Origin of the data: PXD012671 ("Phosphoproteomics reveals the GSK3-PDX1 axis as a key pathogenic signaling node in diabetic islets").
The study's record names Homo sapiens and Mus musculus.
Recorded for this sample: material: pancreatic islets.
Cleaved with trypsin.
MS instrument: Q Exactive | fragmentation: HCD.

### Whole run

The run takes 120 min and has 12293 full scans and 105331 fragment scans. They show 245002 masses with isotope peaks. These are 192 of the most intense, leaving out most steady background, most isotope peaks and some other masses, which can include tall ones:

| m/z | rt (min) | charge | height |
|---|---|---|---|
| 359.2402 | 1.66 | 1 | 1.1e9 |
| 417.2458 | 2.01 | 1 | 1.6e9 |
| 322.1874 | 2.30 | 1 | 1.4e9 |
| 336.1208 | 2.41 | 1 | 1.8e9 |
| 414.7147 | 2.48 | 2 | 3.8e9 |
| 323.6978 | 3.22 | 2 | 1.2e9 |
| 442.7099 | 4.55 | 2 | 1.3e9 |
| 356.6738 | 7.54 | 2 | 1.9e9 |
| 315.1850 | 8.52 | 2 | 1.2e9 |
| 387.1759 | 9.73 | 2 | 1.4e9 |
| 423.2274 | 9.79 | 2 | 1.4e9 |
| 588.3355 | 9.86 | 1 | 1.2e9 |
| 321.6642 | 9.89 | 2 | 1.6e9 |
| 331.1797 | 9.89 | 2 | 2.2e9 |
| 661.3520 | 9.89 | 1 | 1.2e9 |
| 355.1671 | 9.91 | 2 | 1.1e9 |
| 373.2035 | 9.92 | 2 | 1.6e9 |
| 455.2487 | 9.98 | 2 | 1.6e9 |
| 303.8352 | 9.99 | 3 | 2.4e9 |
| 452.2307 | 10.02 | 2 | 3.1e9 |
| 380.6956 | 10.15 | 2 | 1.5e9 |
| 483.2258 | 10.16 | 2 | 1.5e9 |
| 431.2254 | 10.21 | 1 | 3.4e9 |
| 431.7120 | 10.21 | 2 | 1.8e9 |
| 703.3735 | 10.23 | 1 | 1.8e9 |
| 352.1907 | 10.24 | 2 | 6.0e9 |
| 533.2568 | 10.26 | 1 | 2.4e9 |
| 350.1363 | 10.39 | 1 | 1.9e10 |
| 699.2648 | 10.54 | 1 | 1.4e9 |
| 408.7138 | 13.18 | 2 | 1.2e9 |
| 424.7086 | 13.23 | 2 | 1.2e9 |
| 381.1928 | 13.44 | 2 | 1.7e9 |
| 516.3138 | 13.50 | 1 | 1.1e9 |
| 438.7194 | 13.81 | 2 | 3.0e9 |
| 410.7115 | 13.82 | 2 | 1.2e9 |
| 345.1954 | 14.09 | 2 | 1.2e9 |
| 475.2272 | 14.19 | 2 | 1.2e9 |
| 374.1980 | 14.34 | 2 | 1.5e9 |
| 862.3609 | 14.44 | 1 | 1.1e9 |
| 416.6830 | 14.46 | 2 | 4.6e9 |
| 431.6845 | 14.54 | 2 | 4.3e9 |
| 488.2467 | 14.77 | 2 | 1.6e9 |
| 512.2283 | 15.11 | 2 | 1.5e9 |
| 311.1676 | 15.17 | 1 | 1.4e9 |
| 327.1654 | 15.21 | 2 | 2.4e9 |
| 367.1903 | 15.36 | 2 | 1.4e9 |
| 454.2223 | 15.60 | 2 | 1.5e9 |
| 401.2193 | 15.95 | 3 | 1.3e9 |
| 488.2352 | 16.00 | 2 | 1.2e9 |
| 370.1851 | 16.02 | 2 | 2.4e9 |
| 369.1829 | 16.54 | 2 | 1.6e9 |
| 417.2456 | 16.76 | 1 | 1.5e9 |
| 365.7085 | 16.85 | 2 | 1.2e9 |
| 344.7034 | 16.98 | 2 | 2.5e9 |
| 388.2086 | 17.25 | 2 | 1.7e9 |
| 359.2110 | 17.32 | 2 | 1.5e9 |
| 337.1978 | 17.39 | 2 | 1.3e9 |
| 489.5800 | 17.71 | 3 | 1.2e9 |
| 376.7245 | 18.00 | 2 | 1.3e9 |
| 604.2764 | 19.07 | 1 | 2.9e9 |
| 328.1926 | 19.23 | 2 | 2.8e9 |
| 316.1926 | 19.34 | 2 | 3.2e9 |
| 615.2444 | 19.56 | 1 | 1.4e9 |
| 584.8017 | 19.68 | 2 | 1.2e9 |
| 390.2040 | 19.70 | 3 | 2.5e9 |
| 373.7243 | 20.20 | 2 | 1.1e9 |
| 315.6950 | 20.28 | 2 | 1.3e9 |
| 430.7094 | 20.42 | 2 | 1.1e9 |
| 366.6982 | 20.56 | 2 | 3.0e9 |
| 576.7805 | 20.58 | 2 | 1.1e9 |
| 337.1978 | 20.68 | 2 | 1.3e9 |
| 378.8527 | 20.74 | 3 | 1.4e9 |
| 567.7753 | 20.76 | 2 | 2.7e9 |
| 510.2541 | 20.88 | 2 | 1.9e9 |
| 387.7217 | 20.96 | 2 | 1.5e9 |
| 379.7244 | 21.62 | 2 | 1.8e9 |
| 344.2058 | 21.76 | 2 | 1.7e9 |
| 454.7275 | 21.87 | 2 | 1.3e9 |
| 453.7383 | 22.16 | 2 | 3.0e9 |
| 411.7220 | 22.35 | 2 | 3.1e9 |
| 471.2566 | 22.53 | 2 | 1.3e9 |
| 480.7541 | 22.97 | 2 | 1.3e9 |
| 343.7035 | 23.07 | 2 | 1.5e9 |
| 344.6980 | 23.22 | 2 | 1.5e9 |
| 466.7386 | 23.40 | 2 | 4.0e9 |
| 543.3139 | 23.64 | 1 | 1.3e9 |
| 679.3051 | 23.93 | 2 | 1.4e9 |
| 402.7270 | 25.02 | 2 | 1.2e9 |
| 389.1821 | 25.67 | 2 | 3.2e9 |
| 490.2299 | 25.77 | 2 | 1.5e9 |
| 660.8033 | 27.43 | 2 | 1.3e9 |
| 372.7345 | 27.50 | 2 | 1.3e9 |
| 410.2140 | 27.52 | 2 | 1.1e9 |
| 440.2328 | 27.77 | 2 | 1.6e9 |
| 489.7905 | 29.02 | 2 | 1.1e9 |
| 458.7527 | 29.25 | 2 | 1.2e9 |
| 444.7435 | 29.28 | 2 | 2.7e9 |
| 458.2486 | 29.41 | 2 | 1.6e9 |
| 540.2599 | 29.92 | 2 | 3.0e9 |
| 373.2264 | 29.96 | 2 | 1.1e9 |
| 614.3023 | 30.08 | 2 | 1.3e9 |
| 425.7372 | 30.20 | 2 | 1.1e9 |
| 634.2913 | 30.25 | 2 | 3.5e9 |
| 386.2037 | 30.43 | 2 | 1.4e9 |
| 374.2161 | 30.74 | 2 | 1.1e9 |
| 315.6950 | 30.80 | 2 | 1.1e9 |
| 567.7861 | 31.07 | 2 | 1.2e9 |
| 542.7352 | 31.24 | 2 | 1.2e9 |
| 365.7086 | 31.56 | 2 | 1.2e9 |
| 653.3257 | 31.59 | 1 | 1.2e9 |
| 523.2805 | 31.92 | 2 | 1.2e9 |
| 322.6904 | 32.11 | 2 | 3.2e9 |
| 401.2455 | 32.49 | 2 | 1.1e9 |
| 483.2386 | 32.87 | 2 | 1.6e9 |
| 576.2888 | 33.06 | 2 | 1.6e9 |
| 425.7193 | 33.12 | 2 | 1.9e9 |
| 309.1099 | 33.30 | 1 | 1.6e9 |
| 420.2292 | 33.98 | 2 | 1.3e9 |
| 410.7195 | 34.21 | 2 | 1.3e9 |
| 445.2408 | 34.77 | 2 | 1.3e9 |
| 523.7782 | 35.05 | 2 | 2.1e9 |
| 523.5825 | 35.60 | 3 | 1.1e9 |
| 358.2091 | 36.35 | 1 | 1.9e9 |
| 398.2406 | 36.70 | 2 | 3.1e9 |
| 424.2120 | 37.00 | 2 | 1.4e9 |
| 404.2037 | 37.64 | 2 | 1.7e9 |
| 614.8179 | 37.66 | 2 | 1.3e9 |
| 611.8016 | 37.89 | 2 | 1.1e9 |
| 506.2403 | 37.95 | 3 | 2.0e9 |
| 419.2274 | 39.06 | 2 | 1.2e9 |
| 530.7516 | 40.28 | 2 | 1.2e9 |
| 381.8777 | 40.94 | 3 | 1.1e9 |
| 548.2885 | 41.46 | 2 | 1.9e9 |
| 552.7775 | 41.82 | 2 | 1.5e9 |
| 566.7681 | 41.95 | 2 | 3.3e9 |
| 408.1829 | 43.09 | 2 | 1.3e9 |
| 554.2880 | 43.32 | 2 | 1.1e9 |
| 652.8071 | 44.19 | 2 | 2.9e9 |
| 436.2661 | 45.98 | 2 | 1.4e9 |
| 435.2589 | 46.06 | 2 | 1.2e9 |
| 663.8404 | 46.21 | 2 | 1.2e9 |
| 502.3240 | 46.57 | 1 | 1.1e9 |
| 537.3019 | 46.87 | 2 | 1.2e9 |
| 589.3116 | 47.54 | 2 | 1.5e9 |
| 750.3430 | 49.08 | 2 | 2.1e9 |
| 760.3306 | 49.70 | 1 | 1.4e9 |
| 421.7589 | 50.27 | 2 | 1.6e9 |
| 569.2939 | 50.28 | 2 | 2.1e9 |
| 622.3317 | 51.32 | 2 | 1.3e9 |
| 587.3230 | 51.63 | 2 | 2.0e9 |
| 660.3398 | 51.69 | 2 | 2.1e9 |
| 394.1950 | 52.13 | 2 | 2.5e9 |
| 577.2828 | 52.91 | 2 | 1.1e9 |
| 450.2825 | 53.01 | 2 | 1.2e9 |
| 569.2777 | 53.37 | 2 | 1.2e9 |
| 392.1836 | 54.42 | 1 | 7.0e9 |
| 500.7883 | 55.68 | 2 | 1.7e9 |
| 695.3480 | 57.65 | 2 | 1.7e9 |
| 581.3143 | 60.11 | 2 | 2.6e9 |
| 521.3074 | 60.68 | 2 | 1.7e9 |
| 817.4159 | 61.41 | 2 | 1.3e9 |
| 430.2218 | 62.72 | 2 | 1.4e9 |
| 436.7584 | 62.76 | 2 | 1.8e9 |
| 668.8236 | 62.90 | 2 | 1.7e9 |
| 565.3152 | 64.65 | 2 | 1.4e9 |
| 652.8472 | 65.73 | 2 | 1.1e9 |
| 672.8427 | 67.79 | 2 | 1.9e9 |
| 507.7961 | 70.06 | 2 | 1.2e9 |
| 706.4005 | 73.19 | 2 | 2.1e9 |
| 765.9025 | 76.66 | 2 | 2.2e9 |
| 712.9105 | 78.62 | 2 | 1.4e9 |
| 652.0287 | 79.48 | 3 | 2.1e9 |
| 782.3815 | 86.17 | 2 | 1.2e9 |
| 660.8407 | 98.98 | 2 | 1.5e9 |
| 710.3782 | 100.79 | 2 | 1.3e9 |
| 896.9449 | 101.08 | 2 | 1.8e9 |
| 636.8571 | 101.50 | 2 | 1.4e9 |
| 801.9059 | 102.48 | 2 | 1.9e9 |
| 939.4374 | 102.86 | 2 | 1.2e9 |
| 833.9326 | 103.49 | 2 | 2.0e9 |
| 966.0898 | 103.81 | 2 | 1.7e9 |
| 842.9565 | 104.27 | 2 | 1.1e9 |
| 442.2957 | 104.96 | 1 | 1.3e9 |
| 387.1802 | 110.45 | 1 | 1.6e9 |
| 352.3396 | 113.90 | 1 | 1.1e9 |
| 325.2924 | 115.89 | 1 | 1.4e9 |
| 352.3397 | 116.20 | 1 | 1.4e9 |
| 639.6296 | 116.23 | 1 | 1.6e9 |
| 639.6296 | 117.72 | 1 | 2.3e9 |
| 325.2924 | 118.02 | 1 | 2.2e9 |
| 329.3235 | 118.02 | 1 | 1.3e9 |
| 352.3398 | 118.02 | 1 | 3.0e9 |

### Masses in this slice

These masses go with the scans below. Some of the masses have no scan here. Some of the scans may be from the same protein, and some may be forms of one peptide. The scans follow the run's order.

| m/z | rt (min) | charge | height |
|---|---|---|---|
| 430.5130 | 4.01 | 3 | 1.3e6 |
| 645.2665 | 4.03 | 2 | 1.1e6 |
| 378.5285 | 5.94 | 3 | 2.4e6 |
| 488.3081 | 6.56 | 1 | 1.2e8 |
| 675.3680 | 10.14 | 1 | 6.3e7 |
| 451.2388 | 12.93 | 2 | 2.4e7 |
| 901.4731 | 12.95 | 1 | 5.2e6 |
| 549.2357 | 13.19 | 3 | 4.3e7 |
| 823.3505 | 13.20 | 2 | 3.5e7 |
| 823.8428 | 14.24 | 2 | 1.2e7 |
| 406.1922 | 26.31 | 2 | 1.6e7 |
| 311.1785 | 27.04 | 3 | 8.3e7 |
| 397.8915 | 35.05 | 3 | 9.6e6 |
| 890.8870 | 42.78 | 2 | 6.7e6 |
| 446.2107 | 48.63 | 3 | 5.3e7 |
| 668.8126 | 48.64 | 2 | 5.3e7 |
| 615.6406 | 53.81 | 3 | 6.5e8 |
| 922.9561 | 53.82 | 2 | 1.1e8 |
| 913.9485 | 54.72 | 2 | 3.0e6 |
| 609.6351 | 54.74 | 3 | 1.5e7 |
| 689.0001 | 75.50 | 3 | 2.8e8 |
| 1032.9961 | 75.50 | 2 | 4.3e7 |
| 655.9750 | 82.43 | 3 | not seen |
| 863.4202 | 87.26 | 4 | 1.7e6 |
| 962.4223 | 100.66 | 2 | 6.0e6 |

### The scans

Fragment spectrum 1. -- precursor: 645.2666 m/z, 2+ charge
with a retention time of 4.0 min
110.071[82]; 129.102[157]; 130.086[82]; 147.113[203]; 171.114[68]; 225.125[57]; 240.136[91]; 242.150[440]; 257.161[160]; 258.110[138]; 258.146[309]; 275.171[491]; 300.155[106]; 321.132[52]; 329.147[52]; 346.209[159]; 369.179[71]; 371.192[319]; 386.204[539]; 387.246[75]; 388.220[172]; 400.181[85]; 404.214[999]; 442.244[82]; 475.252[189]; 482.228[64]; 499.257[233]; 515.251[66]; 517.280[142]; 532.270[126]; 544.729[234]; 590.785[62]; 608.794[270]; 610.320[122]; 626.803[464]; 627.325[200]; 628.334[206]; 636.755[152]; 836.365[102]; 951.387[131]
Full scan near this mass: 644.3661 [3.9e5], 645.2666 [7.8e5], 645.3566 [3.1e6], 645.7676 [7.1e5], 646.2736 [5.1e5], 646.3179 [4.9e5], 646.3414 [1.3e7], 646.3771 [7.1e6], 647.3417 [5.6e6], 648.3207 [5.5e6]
Peaks accounted for:
110.071 → imm(H)
129.102 → y1-H2O
130.086 → y1-NH3
147.113 → y1
258.146 → y2-H2O
321.132 → b3-H2O
544.729 → y10^2+
636.755 → prec-NH3^2+
836.365 → y8
951.387 → y9
Suggested sequence: SNHDGADETSEK (confidence 0.90)
Source protein: Isoform 2 of Protein SET (SET, Q01105-2) (or a close relative)

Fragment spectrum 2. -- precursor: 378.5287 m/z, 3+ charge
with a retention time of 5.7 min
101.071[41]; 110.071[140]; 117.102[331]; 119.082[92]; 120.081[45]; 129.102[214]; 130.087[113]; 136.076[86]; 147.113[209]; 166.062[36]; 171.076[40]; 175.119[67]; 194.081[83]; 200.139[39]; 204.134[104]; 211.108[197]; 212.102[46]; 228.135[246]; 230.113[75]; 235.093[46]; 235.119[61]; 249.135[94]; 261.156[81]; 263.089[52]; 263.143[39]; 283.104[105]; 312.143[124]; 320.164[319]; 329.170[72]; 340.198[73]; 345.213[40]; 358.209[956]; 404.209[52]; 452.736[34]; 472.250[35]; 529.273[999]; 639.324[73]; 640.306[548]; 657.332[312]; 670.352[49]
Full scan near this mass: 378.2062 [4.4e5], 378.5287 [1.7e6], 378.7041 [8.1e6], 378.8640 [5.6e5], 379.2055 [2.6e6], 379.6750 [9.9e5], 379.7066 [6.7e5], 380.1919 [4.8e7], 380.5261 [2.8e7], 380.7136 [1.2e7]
Peaks accounted for:
101.071 → imm(Q)
110.071 → imm(H)
129.102 → y1-H2O
130.087 → y1-NH3
147.113 → y1
212.102 → b2-H2O
230.113 → b2
345.213 → y3
404.209 → y7^2+
452.736 → y8^2+
670.352 → y6
Suggested sequence: TQPHHSTPTK (confidence 0.90)
Source protein: General transcription factor 3C polypeptide 1 (GTF3C1, Q12789)
Another precursor seems to contribute: VQGNPGGK (2+, m/z 378.70): y2 204.134, b2 228.135, y3 261.156, y4 358.209, y5 472.250, y6 529.273, y7 657.332

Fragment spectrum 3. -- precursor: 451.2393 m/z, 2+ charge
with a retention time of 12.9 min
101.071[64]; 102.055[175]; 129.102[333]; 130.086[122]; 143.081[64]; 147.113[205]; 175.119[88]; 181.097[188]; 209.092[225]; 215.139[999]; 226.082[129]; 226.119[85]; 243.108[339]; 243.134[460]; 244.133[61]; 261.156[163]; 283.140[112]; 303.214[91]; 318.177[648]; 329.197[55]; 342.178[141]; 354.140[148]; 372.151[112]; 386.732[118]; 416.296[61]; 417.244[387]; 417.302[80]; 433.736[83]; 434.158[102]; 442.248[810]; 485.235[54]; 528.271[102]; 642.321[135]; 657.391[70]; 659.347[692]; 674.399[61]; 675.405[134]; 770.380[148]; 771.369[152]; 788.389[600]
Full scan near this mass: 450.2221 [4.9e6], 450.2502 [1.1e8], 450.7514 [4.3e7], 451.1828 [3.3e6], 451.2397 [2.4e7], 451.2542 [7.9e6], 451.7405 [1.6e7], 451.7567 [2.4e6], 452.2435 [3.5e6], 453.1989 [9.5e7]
Peaks accounted for:
101.071 → imm(Q)
102.055 → imm(E)
129.102 → y1-H2O
130.086 → y1-NH3
147.113 → y1
215.139 → a2
243.108 → int NQ
243.134 → b2
261.156 → y3
318.177 → y4
342.178 → int NQV
354.140 → int ENQ-H2O
372.151 → int ENQ
417.244 → y5
485.235 → b4
642.321 → y7-NH3
659.347 → y7
770.380 → y8-H2O
771.369 → y8-NH3
788.389 → y8
Suggested sequence: LENQVGGGK (confidence 0.99)
Source protein: Sentrin-specific protease 5 (SENP5, Q96HI0)

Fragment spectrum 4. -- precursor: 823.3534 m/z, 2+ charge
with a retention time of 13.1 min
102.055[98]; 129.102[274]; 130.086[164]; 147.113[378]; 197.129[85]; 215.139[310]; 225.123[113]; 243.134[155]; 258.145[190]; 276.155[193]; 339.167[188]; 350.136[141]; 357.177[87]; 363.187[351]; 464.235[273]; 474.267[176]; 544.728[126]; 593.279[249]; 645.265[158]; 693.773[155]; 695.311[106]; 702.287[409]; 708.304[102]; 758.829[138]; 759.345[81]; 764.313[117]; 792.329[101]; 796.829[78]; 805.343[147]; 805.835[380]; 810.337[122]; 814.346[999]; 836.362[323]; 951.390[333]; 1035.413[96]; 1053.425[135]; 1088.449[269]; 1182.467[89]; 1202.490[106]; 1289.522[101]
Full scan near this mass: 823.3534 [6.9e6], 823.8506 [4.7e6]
Compared with scan 1, this peptide measures about 356.17 Da heavier. The peaks in common include scan 1's y1, y8, y9 and y10^2+.
Peaks accounted for:
102.055 → a1
129.102 → y1-H2O
130.086 → y1-NH3
147.113 → y1
215.139 → a2
225.123 → b2-H2O
243.134 → b2
258.145 → y2-H2O
276.155 → y2
339.167 → b3-H2O
357.177 → b3
363.187 → y3
464.235 → y4
544.728 → y10^2+
593.279 → y5
645.265 → y12^2+
693.773 → y13-NH3^2+
695.311 → b6
702.287 → y13^2+
708.304 → y6
758.829 → y14^2+
792.329 → b7-H2O
810.337 → b7
814.346 → prec-H2O^2+
836.362 → y8
951.390 → y9
1035.413 → b10-H2O
1053.425 → b10
1088.449 → y10
1182.467 → b11
1202.490 → y11
1289.522 → y12
Suggested sequence: ELNSNHDGADETSEK (confidence 0.99)
Source protein: Isoform 2 of Protein SET (SET, Q01105-2) (or a close relative)

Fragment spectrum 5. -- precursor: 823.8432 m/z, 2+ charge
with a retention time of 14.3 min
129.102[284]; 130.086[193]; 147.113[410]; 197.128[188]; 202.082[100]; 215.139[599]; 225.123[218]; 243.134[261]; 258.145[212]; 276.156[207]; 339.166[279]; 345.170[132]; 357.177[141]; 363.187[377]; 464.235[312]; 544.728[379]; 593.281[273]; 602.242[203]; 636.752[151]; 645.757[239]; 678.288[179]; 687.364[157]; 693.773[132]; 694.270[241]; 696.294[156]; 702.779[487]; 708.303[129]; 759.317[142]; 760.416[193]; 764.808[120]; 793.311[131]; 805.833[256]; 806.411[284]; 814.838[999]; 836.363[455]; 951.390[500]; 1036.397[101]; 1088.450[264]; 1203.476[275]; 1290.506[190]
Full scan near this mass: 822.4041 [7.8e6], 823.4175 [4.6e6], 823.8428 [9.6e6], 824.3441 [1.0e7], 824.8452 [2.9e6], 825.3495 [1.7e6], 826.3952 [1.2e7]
Against scan 4, the neutral mass is about 0.98 Da heavier. The peaks in common include scan 4's y3, y4, y5, y6, y8, y9, y10 and y10^2+. Moved by the same mass, divided by the ion's charge: scan 4's b6 to 696.294, y11 to 1203.476, y12 to 1290.506, y12^2+ to 645.757, y13^2+ to 702.779.
Peaks accounted for:
129.102 → y1-H2O
130.086 → y1-NH3
147.113 → y1
202.082 → int NS
215.139 → a2
225.123 → b2-H2O
243.134 → b2
258.145 → y2-H2O
276.156 → y2
339.166 → b3-H2O
357.177 → b3
363.187 → y3
464.235 → y4
544.728 → y10^2+
593.281 → y5
602.242 → y11^2+
636.752 → y12-H2O^2+
645.757 → y12^2+
678.288 → b6-H2O
693.773 → y13-H2O^2+
694.270 → y13-NH3^2+
696.294 → b6
702.779 → y13^2+
708.303 → y6
759.317 → y14^2+
793.311 → b7-H2O
814.838 → prec-H2O^2+
836.363 → y8
951.390 → y9
1036.397 → b10-H2O
1088.450 → y10
1203.476 → y11
1290.506 → y12
Suggested sequence: ELNSN[+0.9840]HDGADETSEK (confidence 0.99)
Source protein: Isoform 2 of Protein SET (SET, Q01105-2) (or a close relative)

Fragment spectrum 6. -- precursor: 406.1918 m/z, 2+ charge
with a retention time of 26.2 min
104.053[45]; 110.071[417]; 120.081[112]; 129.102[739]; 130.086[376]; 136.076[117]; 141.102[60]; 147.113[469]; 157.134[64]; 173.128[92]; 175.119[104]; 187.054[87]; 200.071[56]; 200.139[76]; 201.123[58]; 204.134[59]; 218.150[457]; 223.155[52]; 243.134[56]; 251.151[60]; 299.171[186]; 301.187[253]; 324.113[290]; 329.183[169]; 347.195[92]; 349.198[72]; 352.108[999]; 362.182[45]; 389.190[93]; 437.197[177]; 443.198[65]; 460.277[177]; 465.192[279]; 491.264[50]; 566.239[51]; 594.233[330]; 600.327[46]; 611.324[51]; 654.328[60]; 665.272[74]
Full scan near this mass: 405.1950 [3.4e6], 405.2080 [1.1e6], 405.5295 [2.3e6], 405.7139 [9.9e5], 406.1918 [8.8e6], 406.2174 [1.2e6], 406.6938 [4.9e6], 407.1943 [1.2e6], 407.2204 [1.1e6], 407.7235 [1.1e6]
Peaks accounted for:
110.071 → imm(H)
129.102 → y1-H2O
130.086 → y1-NH3
147.113 → y1
187.054 → a2
200.139 → y2-H2O
201.123 → y2-NH3
218.150 → y2
223.155 → int HI-CO
243.134 → int IE
251.151 → int HI
299.171 → y5^2+
324.113 → a3
329.183 → y3-H2O
347.195 → y3
352.108 → b3
437.197 → a4
460.277 → y4
465.192 → b4
566.239 → a5
594.233 → b5
665.272 → b6
Suggested sequence: C[+39.9949]AHIEAK (confidence 0.75); else something else (confidence 0.25)
Source protein: Nucleosome assembly protein 1-like 4 (NAP1L4, Q99733), if the peptide is right

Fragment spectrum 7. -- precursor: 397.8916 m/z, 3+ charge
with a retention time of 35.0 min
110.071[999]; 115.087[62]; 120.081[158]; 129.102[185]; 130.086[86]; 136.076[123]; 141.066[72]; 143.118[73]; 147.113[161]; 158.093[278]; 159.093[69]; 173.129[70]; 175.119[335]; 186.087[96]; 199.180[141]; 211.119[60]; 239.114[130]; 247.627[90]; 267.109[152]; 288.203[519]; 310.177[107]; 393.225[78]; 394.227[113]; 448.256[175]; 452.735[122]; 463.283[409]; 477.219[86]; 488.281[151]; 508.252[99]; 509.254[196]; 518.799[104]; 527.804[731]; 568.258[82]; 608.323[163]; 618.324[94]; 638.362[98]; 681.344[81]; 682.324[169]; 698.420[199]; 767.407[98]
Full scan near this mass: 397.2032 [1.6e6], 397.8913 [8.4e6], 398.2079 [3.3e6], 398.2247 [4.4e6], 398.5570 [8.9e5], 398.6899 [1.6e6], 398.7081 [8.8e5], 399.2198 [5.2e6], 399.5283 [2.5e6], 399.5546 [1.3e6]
Peaks accounted for:
110.071 → imm(H)
158.093 → y1-NH3
175.119 → y1
239.114 → a2
247.627 → b4^2+
267.109 → b2
288.203 → y2
452.735 → b8^2+
463.283 → y8^2+
477.219 → b4-NH3
488.281 → y4
518.799 → y9-H2O^2+
527.804 → y9^2+
698.420 → y6
Suggested sequence: HEARPLAELR (confidence 0.99)
Source protein: Protein PML (PML, P29590)

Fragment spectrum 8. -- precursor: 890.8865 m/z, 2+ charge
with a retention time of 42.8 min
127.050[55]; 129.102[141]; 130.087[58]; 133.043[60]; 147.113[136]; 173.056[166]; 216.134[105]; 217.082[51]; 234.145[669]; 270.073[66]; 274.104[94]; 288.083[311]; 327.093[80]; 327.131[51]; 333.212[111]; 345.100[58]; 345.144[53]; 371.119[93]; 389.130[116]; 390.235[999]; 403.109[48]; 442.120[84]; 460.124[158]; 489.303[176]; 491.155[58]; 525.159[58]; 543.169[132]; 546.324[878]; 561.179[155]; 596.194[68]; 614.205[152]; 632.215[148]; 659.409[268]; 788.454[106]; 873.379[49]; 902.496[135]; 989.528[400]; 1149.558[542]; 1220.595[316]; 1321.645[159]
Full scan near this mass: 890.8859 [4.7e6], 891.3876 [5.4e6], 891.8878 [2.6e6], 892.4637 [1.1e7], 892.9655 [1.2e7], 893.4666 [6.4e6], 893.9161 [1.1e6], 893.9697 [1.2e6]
Peaks accounted for:
129.102 → y1-H2O
130.087 → y1-NH3
133.043 → imm(C(cam))
147.113 → y1
173.056 → b2
216.134 → y2-H2O
217.082 → int DT
234.145 → y2
270.073 → b3-H2O
274.104 → int GDT
288.083 → b3
327.093 → b4-H2O
333.212 → y3
389.130 → int N[+0.9840]GDT
390.235 → y4
403.109 → int DN[+0.9840]GD
442.120 → b5-H2O
489.303 → y5
491.155 → int C[+57.0215]SNE
543.169 → b6-H2O
546.324 → y6
561.179 → b6
614.205 → b7-H2O
632.215 → b7
659.409 → y7
788.454 → y8
902.496 → y9
989.528 → y10
1149.558 → y11
1220.595 → y12
1321.645 → y13
Suggested sequence: GDN[+0.9840]GDTAC[+57.0215]SNEIGVGVSK (confidence 0.99)
Source protein: Fibrillin-1 (FBN1, P35555)

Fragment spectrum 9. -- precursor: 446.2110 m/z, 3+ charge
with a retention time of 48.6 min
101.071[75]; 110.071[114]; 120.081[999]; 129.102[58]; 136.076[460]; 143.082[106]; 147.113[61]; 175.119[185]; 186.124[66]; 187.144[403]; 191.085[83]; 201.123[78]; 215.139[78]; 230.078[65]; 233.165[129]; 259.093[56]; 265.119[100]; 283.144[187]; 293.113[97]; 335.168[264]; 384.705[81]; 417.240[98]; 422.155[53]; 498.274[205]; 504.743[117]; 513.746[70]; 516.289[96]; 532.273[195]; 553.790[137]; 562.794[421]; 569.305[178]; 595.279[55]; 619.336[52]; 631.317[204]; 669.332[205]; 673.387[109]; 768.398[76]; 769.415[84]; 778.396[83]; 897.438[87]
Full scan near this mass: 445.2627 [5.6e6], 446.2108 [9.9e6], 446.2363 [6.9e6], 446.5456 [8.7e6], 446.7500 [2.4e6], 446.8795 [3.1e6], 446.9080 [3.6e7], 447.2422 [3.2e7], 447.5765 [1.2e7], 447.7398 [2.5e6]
Peaks accounted for:
110.071 → imm(H)
120.081 → imm(F)
136.076 → imm(Y)
175.119 → y1
259.093 → int EE
265.119 → int YE-CO
283.144 → a2
293.113 → int YE
335.168 → y5^2+
384.705 → y6^2+
417.240 → y3
422.155 → int YEE
504.743 → y8-H2O^2+
513.746 → y8^2+
532.273 → y4
595.279 → y9^2+
669.332 → y5
768.398 → y6
897.438 → y7
Suggested sequence: FYEEVHDLER (confidence 0.99)
Source protein: Nucleosome assembly protein 1-like 4 (NAP1L4, Q99733) (or a close relative)

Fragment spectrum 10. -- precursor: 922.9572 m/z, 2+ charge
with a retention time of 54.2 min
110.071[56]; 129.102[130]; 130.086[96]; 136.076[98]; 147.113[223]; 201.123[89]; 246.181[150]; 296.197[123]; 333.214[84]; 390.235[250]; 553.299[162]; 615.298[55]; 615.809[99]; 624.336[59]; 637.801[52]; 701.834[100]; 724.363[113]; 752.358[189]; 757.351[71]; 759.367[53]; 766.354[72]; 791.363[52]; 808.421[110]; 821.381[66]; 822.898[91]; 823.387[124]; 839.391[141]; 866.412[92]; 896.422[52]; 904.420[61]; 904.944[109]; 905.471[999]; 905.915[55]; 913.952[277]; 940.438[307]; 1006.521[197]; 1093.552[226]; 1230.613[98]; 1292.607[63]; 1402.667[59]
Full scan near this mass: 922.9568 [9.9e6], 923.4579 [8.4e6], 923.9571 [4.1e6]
Peaks accounted for:
110.071 → imm(H)
129.102 → y1-H2O
130.086 → y1-NH3
136.076 → imm(Y)
147.113 → y1
201.123 → b2
246.181 → y2
296.197 → b3-H2O
333.214 → y3
390.235 → y4
553.299 → y5
615.298 → b6
615.809 → y12^2+
624.336 → y6
637.801 → b13-H2O^2+
701.834 → y14^2+
724.363 → a7
752.358 → b7
757.351 → y15-H2O^2+
766.354 → y15^2+
791.363 → b16-H2O^2+
808.421 → y8
821.381 → b8-H2O
822.898 → y16^2+
839.391 → b8
866.412 → y17^2+
905.471 → y9
913.952 → prec-H2O^2+
940.438 → b9
1006.521 → y10
1093.552 → y11
1230.613 → y12
1292.607 → b13
1402.667 → y14
Suggested sequence: LSLEGDHSTPPSAYGSVK (confidence 0.99)
Source protein: Annexin A2 (ANXA2, P07355) (or a close relative)

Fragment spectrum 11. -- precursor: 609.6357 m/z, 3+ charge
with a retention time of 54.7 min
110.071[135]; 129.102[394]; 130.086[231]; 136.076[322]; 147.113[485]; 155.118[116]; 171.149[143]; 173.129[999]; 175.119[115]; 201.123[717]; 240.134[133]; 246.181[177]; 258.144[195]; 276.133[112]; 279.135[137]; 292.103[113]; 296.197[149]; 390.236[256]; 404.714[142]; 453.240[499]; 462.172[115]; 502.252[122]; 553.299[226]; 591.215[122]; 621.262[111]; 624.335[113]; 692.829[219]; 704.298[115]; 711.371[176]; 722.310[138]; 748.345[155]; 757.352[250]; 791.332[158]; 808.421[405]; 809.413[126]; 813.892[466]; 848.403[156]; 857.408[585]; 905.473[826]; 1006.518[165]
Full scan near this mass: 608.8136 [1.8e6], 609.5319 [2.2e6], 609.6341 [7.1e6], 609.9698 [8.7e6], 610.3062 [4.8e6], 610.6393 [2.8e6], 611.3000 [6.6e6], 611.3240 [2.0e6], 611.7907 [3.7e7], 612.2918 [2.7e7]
Compared with scan 10, the neutral mass is about 18.01 Da lighter. The peaks in common include scan 10's y1, y2, y4, y5, y6, y8, y9 and y10. Moved by the same mass, divided by the ion's charge: scan 10's y14^2+ to 692.829, y15^2+ to 757.352, y16^2+ to 813.892, y17^2+ to 857.408.
Peaks accounted for:
110.071 → imm(H)
129.102 → y1-H2O
130.086 → y1-NH3
136.076 → imm(Y)
147.113 → y1
173.129 → a2
201.123 → b2
246.181 → y2
292.103 → int GD[-18.0106]H
296.197 → b3-H2O
390.236 → y4
404.714 → y8^2+
453.240 → y9^2+
553.299 → y5
624.335 → y6
692.829 → y14^2+
711.371 → y7
748.345 → y15-H2O^2+
757.352 → y15^2+
808.421 → y8
813.892 → y16^2+
848.403 → y17-H2O^2+
857.408 → y17^2+
905.473 → y9
1006.518 → y10
Suggested sequence: LSLEGD[-18.0106]HSTPPSAYGSVK (confidence 0.65); else LSLEGDHS[-18.0106]TPPSAYGSVK (confidence 0.15); else something else (confidence 0.20)
Source protein: Annexin A2 (ANXA2, P07355) (or a close relative)

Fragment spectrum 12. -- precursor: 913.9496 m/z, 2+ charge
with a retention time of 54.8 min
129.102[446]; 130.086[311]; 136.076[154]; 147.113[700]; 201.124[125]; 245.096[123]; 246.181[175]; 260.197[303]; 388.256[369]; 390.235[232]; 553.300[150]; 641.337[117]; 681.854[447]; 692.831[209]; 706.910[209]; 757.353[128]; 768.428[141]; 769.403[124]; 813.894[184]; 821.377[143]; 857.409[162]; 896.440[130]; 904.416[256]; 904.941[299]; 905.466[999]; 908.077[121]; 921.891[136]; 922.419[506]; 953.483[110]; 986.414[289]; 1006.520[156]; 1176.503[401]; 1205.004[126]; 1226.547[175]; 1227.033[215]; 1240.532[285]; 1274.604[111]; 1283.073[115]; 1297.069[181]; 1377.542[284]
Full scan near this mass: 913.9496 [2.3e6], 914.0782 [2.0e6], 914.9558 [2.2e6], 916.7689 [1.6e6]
Compared with scan 10, the neutral mass is about 18.02 Da lighter. Shared peaks include that scan's b2, y1, y2, y4, y5, y9 and y10. Moved by the same mass, divided by the ion's charge: that scan's b8 to 821.377, b9 to 922.419, b13 to 1274.604, y14^2+ to 692.831, y15^2+ to 757.353.
Peaks accounted for:
129.102 → y1-H2O
130.086 → y1-NH3
136.076 → imm(Y)
147.113 → y1
201.124 → b2
246.181 → y2
390.235 → y4
553.300 → y5
692.831 → y14^2+
757.353 → y15^2+
813.894 → y16^2+
821.377 → b8
857.409 → y17^2+
904.416 → b9-H2O
904.941 → prec-H2O^2+
905.466 → y9
922.419 → b9
1006.520 → y10
1274.604 → b13
Suggested sequence: LSLEGD[-18.0106]HSTPPSAYGSVK (confidence 0.70); else LSLEGDHS[-18.0106]TPPSAYGSVK (confidence 0.15); else something else (confidence 0.15)
Source protein: Annexin A2 (ANXA2, P07355) (or a close relative)

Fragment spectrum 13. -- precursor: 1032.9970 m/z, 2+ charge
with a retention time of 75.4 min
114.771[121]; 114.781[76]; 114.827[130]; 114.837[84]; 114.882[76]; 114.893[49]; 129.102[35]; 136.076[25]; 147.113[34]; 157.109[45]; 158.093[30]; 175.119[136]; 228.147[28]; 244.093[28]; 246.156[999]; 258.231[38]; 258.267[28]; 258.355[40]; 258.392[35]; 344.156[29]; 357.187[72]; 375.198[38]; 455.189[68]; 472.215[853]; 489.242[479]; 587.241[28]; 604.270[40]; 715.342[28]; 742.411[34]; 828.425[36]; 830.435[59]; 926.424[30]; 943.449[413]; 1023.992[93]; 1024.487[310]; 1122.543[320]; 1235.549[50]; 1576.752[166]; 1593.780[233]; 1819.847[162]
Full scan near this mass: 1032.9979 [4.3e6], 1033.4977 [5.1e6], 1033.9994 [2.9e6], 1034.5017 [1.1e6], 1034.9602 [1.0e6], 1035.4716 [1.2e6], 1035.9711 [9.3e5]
Peaks accounted for:
136.076 → imm(Y)
157.109 → y1-H2O
158.093 → y1-NH3
175.119 → y1
228.147 → b2
244.093 → int DQ
246.156 → y2
344.156 → y3-NH3
357.187 → b3
455.189 → b4-NH3
472.215 → b4
489.242 → y4
587.241 → y5-NH3
604.270 → y5
715.342 → b7
828.425 → b8
830.435 → y7
926.424 → b9-NH3
943.449 → b9
1023.992 → prec-H2O^2+
1024.487 → prec-NH3^2+
1122.543 → y9
1235.549 → b11
1576.752 → b14
1593.780 → y14
1819.847 → b16
Suggested sequence: RAEDGSVIDYELIDQDAR (confidence 0.99)
Source protein: Annexin A2 (ANXA2, P07355)

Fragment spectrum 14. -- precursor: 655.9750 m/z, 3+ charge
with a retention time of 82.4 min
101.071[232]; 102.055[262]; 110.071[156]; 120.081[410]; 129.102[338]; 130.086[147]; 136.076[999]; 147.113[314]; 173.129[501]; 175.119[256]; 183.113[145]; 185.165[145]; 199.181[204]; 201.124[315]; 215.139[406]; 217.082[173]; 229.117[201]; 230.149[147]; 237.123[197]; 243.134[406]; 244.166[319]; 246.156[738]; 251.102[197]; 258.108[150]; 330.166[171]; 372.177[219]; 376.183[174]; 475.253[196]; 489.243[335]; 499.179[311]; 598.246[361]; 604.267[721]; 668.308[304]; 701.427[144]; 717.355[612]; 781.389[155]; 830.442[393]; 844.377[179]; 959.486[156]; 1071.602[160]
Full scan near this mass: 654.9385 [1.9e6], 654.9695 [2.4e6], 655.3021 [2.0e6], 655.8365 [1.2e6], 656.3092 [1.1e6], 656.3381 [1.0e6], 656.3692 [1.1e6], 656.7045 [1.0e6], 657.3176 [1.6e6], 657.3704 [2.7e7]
Compared with scan 13, the neutral mass is about 99.08 Da lighter. The peaks in common include that scan's y1, y2, y4, y5 and y7. Shifted by that mass: that scan's b3 to 258.108 (b2 here), b9 to 844.377 (b8 here).
Peaks accounted for:
101.071 → a1
102.055 → imm(E)
136.076 → imm(Y)
175.119 → y1
201.124 → int ID-CO
215.139 → int EL-CO
229.117 → int ID
243.134 → int EL
246.156 → y2
258.108 → b2
489.243 → y4
499.179 → b5-H2O
598.246 → b6-H2O
604.267 → y5
717.355 → y6
830.442 → y7
844.377 → b8
959.486 → y8
Suggested sequence: [+57.0215]-AEDGSVIDYELIDQDAR (confidence 0.65); else something else (confidence 0.35)
Source protein: Annexin A2 (ANXA2, P07355), if the peptide is right

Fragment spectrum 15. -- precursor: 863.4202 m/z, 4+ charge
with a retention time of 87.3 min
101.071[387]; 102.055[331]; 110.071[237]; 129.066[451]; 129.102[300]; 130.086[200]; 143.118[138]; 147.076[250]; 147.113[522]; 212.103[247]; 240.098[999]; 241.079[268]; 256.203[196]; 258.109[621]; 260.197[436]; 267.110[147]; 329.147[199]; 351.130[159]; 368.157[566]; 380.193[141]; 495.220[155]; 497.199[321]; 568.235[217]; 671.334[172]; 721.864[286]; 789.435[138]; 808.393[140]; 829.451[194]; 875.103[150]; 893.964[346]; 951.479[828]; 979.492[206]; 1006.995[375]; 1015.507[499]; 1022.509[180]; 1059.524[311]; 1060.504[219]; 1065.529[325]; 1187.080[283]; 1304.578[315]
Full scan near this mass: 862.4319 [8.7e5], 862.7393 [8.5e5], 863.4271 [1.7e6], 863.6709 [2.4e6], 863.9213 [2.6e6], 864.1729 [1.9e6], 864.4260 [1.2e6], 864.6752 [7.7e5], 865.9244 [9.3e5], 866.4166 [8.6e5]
Peaks accounted for:
101.071 → imm(Q)
102.055 → a1
110.071 → imm(H)
129.102 → y1-H2O
130.086 → y1-NH3
147.113 → y1
240.098 → b2-H2O
241.079 → b2-NH3
258.109 → b2
260.197 → y2
267.110 → int EH
329.147 → int QEA
368.157 → b3-H2O
380.193 → int IEH
495.220 → int EHID
497.199 → b4-H2O
568.235 → b5-H2O
789.435 → y7
829.451 → y14^2+
875.103 → y22^3+
893.964 → y15^2+
951.479 → y16^2+
979.492 → y25^3+
1006.995 → y17-NH3^2+
1015.507 → y17^2+
1022.509 → y26^3+
1060.504 → b9-H2O
1187.080 → y20^2+
1304.578 → b11-H2O
Suggested sequence: EQQEAIEHIDEVQN[+0.9840]EIDRLNEQASEEILK (confidence 0.85); else something else (confidence 0.15)
Source protein: Isoform 2 of Protein SET (SET, Q01105-2) (or a close relative)

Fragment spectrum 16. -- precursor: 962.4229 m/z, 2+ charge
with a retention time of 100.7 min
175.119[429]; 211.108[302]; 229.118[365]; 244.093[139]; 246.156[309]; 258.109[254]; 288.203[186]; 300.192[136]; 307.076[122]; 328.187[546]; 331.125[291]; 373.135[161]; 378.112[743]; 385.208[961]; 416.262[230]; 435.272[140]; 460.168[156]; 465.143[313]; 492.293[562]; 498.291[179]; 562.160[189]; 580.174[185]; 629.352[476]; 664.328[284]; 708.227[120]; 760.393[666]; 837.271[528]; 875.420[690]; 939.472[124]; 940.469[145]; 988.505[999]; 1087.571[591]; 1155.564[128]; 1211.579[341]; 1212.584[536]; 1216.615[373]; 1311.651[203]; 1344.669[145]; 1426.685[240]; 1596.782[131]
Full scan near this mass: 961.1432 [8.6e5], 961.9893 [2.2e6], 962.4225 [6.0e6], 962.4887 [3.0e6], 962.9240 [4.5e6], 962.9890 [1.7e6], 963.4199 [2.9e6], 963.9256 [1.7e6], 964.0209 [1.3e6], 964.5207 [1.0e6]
Peaks accounted for:
175.119 → y1
211.108 → int EV-H2O
229.118 → int EV
244.093 → int DQ
258.109 → int QE
288.203 → y2
307.076 → b2
328.187 → int VLD
331.125 → int SDQ
373.135 → int DQE
378.112 → b3
435.272 → y3
460.168 → int SDQE
465.143 → b4
492.293 → y4
562.160 → b5-H2O
580.174 → b5
629.352 → y5
664.328 → y11-NH3^2+
708.227 → b6
760.393 → y6
837.271 → b7
875.420 → y7
988.505 → y8
1087.571 → y9
1216.615 → y10
1344.669 → y11
Suggested sequence: C[+39.9949]YASDQEVLDMHGFLR (confidence 0.75); else something else (confidence 0.25)
Source protein: Protein PML (PML, P29590), if the peptide is right

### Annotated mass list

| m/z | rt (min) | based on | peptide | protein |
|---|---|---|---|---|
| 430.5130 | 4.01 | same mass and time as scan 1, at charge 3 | SNHDGADETSEK | SET (or a close relative) |
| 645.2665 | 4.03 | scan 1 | SNHDGADETSEK | SET (or a close relative) |
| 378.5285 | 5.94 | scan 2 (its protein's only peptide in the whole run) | TQPHHSTPTK | GTF3C1 (rests on one peptide) |
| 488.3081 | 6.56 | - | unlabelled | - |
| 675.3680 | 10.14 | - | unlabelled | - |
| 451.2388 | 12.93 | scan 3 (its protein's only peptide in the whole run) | LENQVGGGK | SENP5 (rests on one peptide) |
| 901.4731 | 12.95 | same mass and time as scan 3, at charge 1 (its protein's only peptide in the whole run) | LENQVGGGK | SENP5 (rests on one peptide) |
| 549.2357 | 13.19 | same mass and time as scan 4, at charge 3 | ELNSNHDGADETSEK | SET (or a close relative) |
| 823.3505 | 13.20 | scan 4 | ELNSNHDGADETSEK | SET (or a close relative) |
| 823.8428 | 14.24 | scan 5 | ELNSN[+0.9840]HDGADETSEK | SET (or a close relative) |
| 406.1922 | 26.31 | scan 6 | C[+39.9949]AHIEAK (uncertain) | NAP1L4, if the peptide is right |
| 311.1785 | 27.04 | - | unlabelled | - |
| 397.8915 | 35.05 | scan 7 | HEARPLAELR | PML |
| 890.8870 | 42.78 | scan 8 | GDN[+0.9840]GDTAC[+57.0215]SNEIGVGVSK | FBN1 |
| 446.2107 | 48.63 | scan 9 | FYEEVHDLER | NAP1L4 (or a close relative) |
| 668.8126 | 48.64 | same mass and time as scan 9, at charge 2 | FYEEVHDLER | NAP1L4 (or a close relative) |
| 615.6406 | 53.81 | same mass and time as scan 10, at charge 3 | LSLEGDHSTPPSAYGSVK | ANXA2 (or a close relative) |
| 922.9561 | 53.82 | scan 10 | LSLEGDHSTPPSAYGSVK | ANXA2 (or a close relative) |
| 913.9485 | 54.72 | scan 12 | LSLEGD[-18.0106]HSTPPSAYGSVK (site uncertain) | ANXA2 (or a close relative) |
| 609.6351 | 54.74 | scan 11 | LSLEGD[-18.0106]HSTPPSAYGSVK (site uncertain) | ANXA2 (or a close relative) |
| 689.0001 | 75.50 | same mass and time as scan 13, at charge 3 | RAEDGSVIDYELIDQDAR | ANXA2 |
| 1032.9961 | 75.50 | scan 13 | RAEDGSVIDYELIDQDAR | ANXA2 |
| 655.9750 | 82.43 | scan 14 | [+57.0215]-AEDGSVIDYELIDQDAR (uncertain) | ANXA2, if the peptide is right |
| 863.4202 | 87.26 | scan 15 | EQQEAIEHIDEVQN[+0.9840]EIDRLNEQASEEILK | SET (or a close relative) |
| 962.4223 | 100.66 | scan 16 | C[+39.9949]YASDQEVLDMHGFLR (uncertain) | PML, if the peptide is right |

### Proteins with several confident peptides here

- Scans 1, 4, 5 and 15: 3 peptides of Isoform 2 of Protein SET (SET, Q01105-2). These scans cover residues 12-55 of its 277 residues. Each could also come from a close relative.
- Scans 10, 11, 12 and 13: 2 peptides of Annexin A2 (ANXA2, P07355). These scans cover residues 11-28 and 179-196 of its 339 residues. 1 of the peptides could also come from a close relative. Scan 14 may belong here too.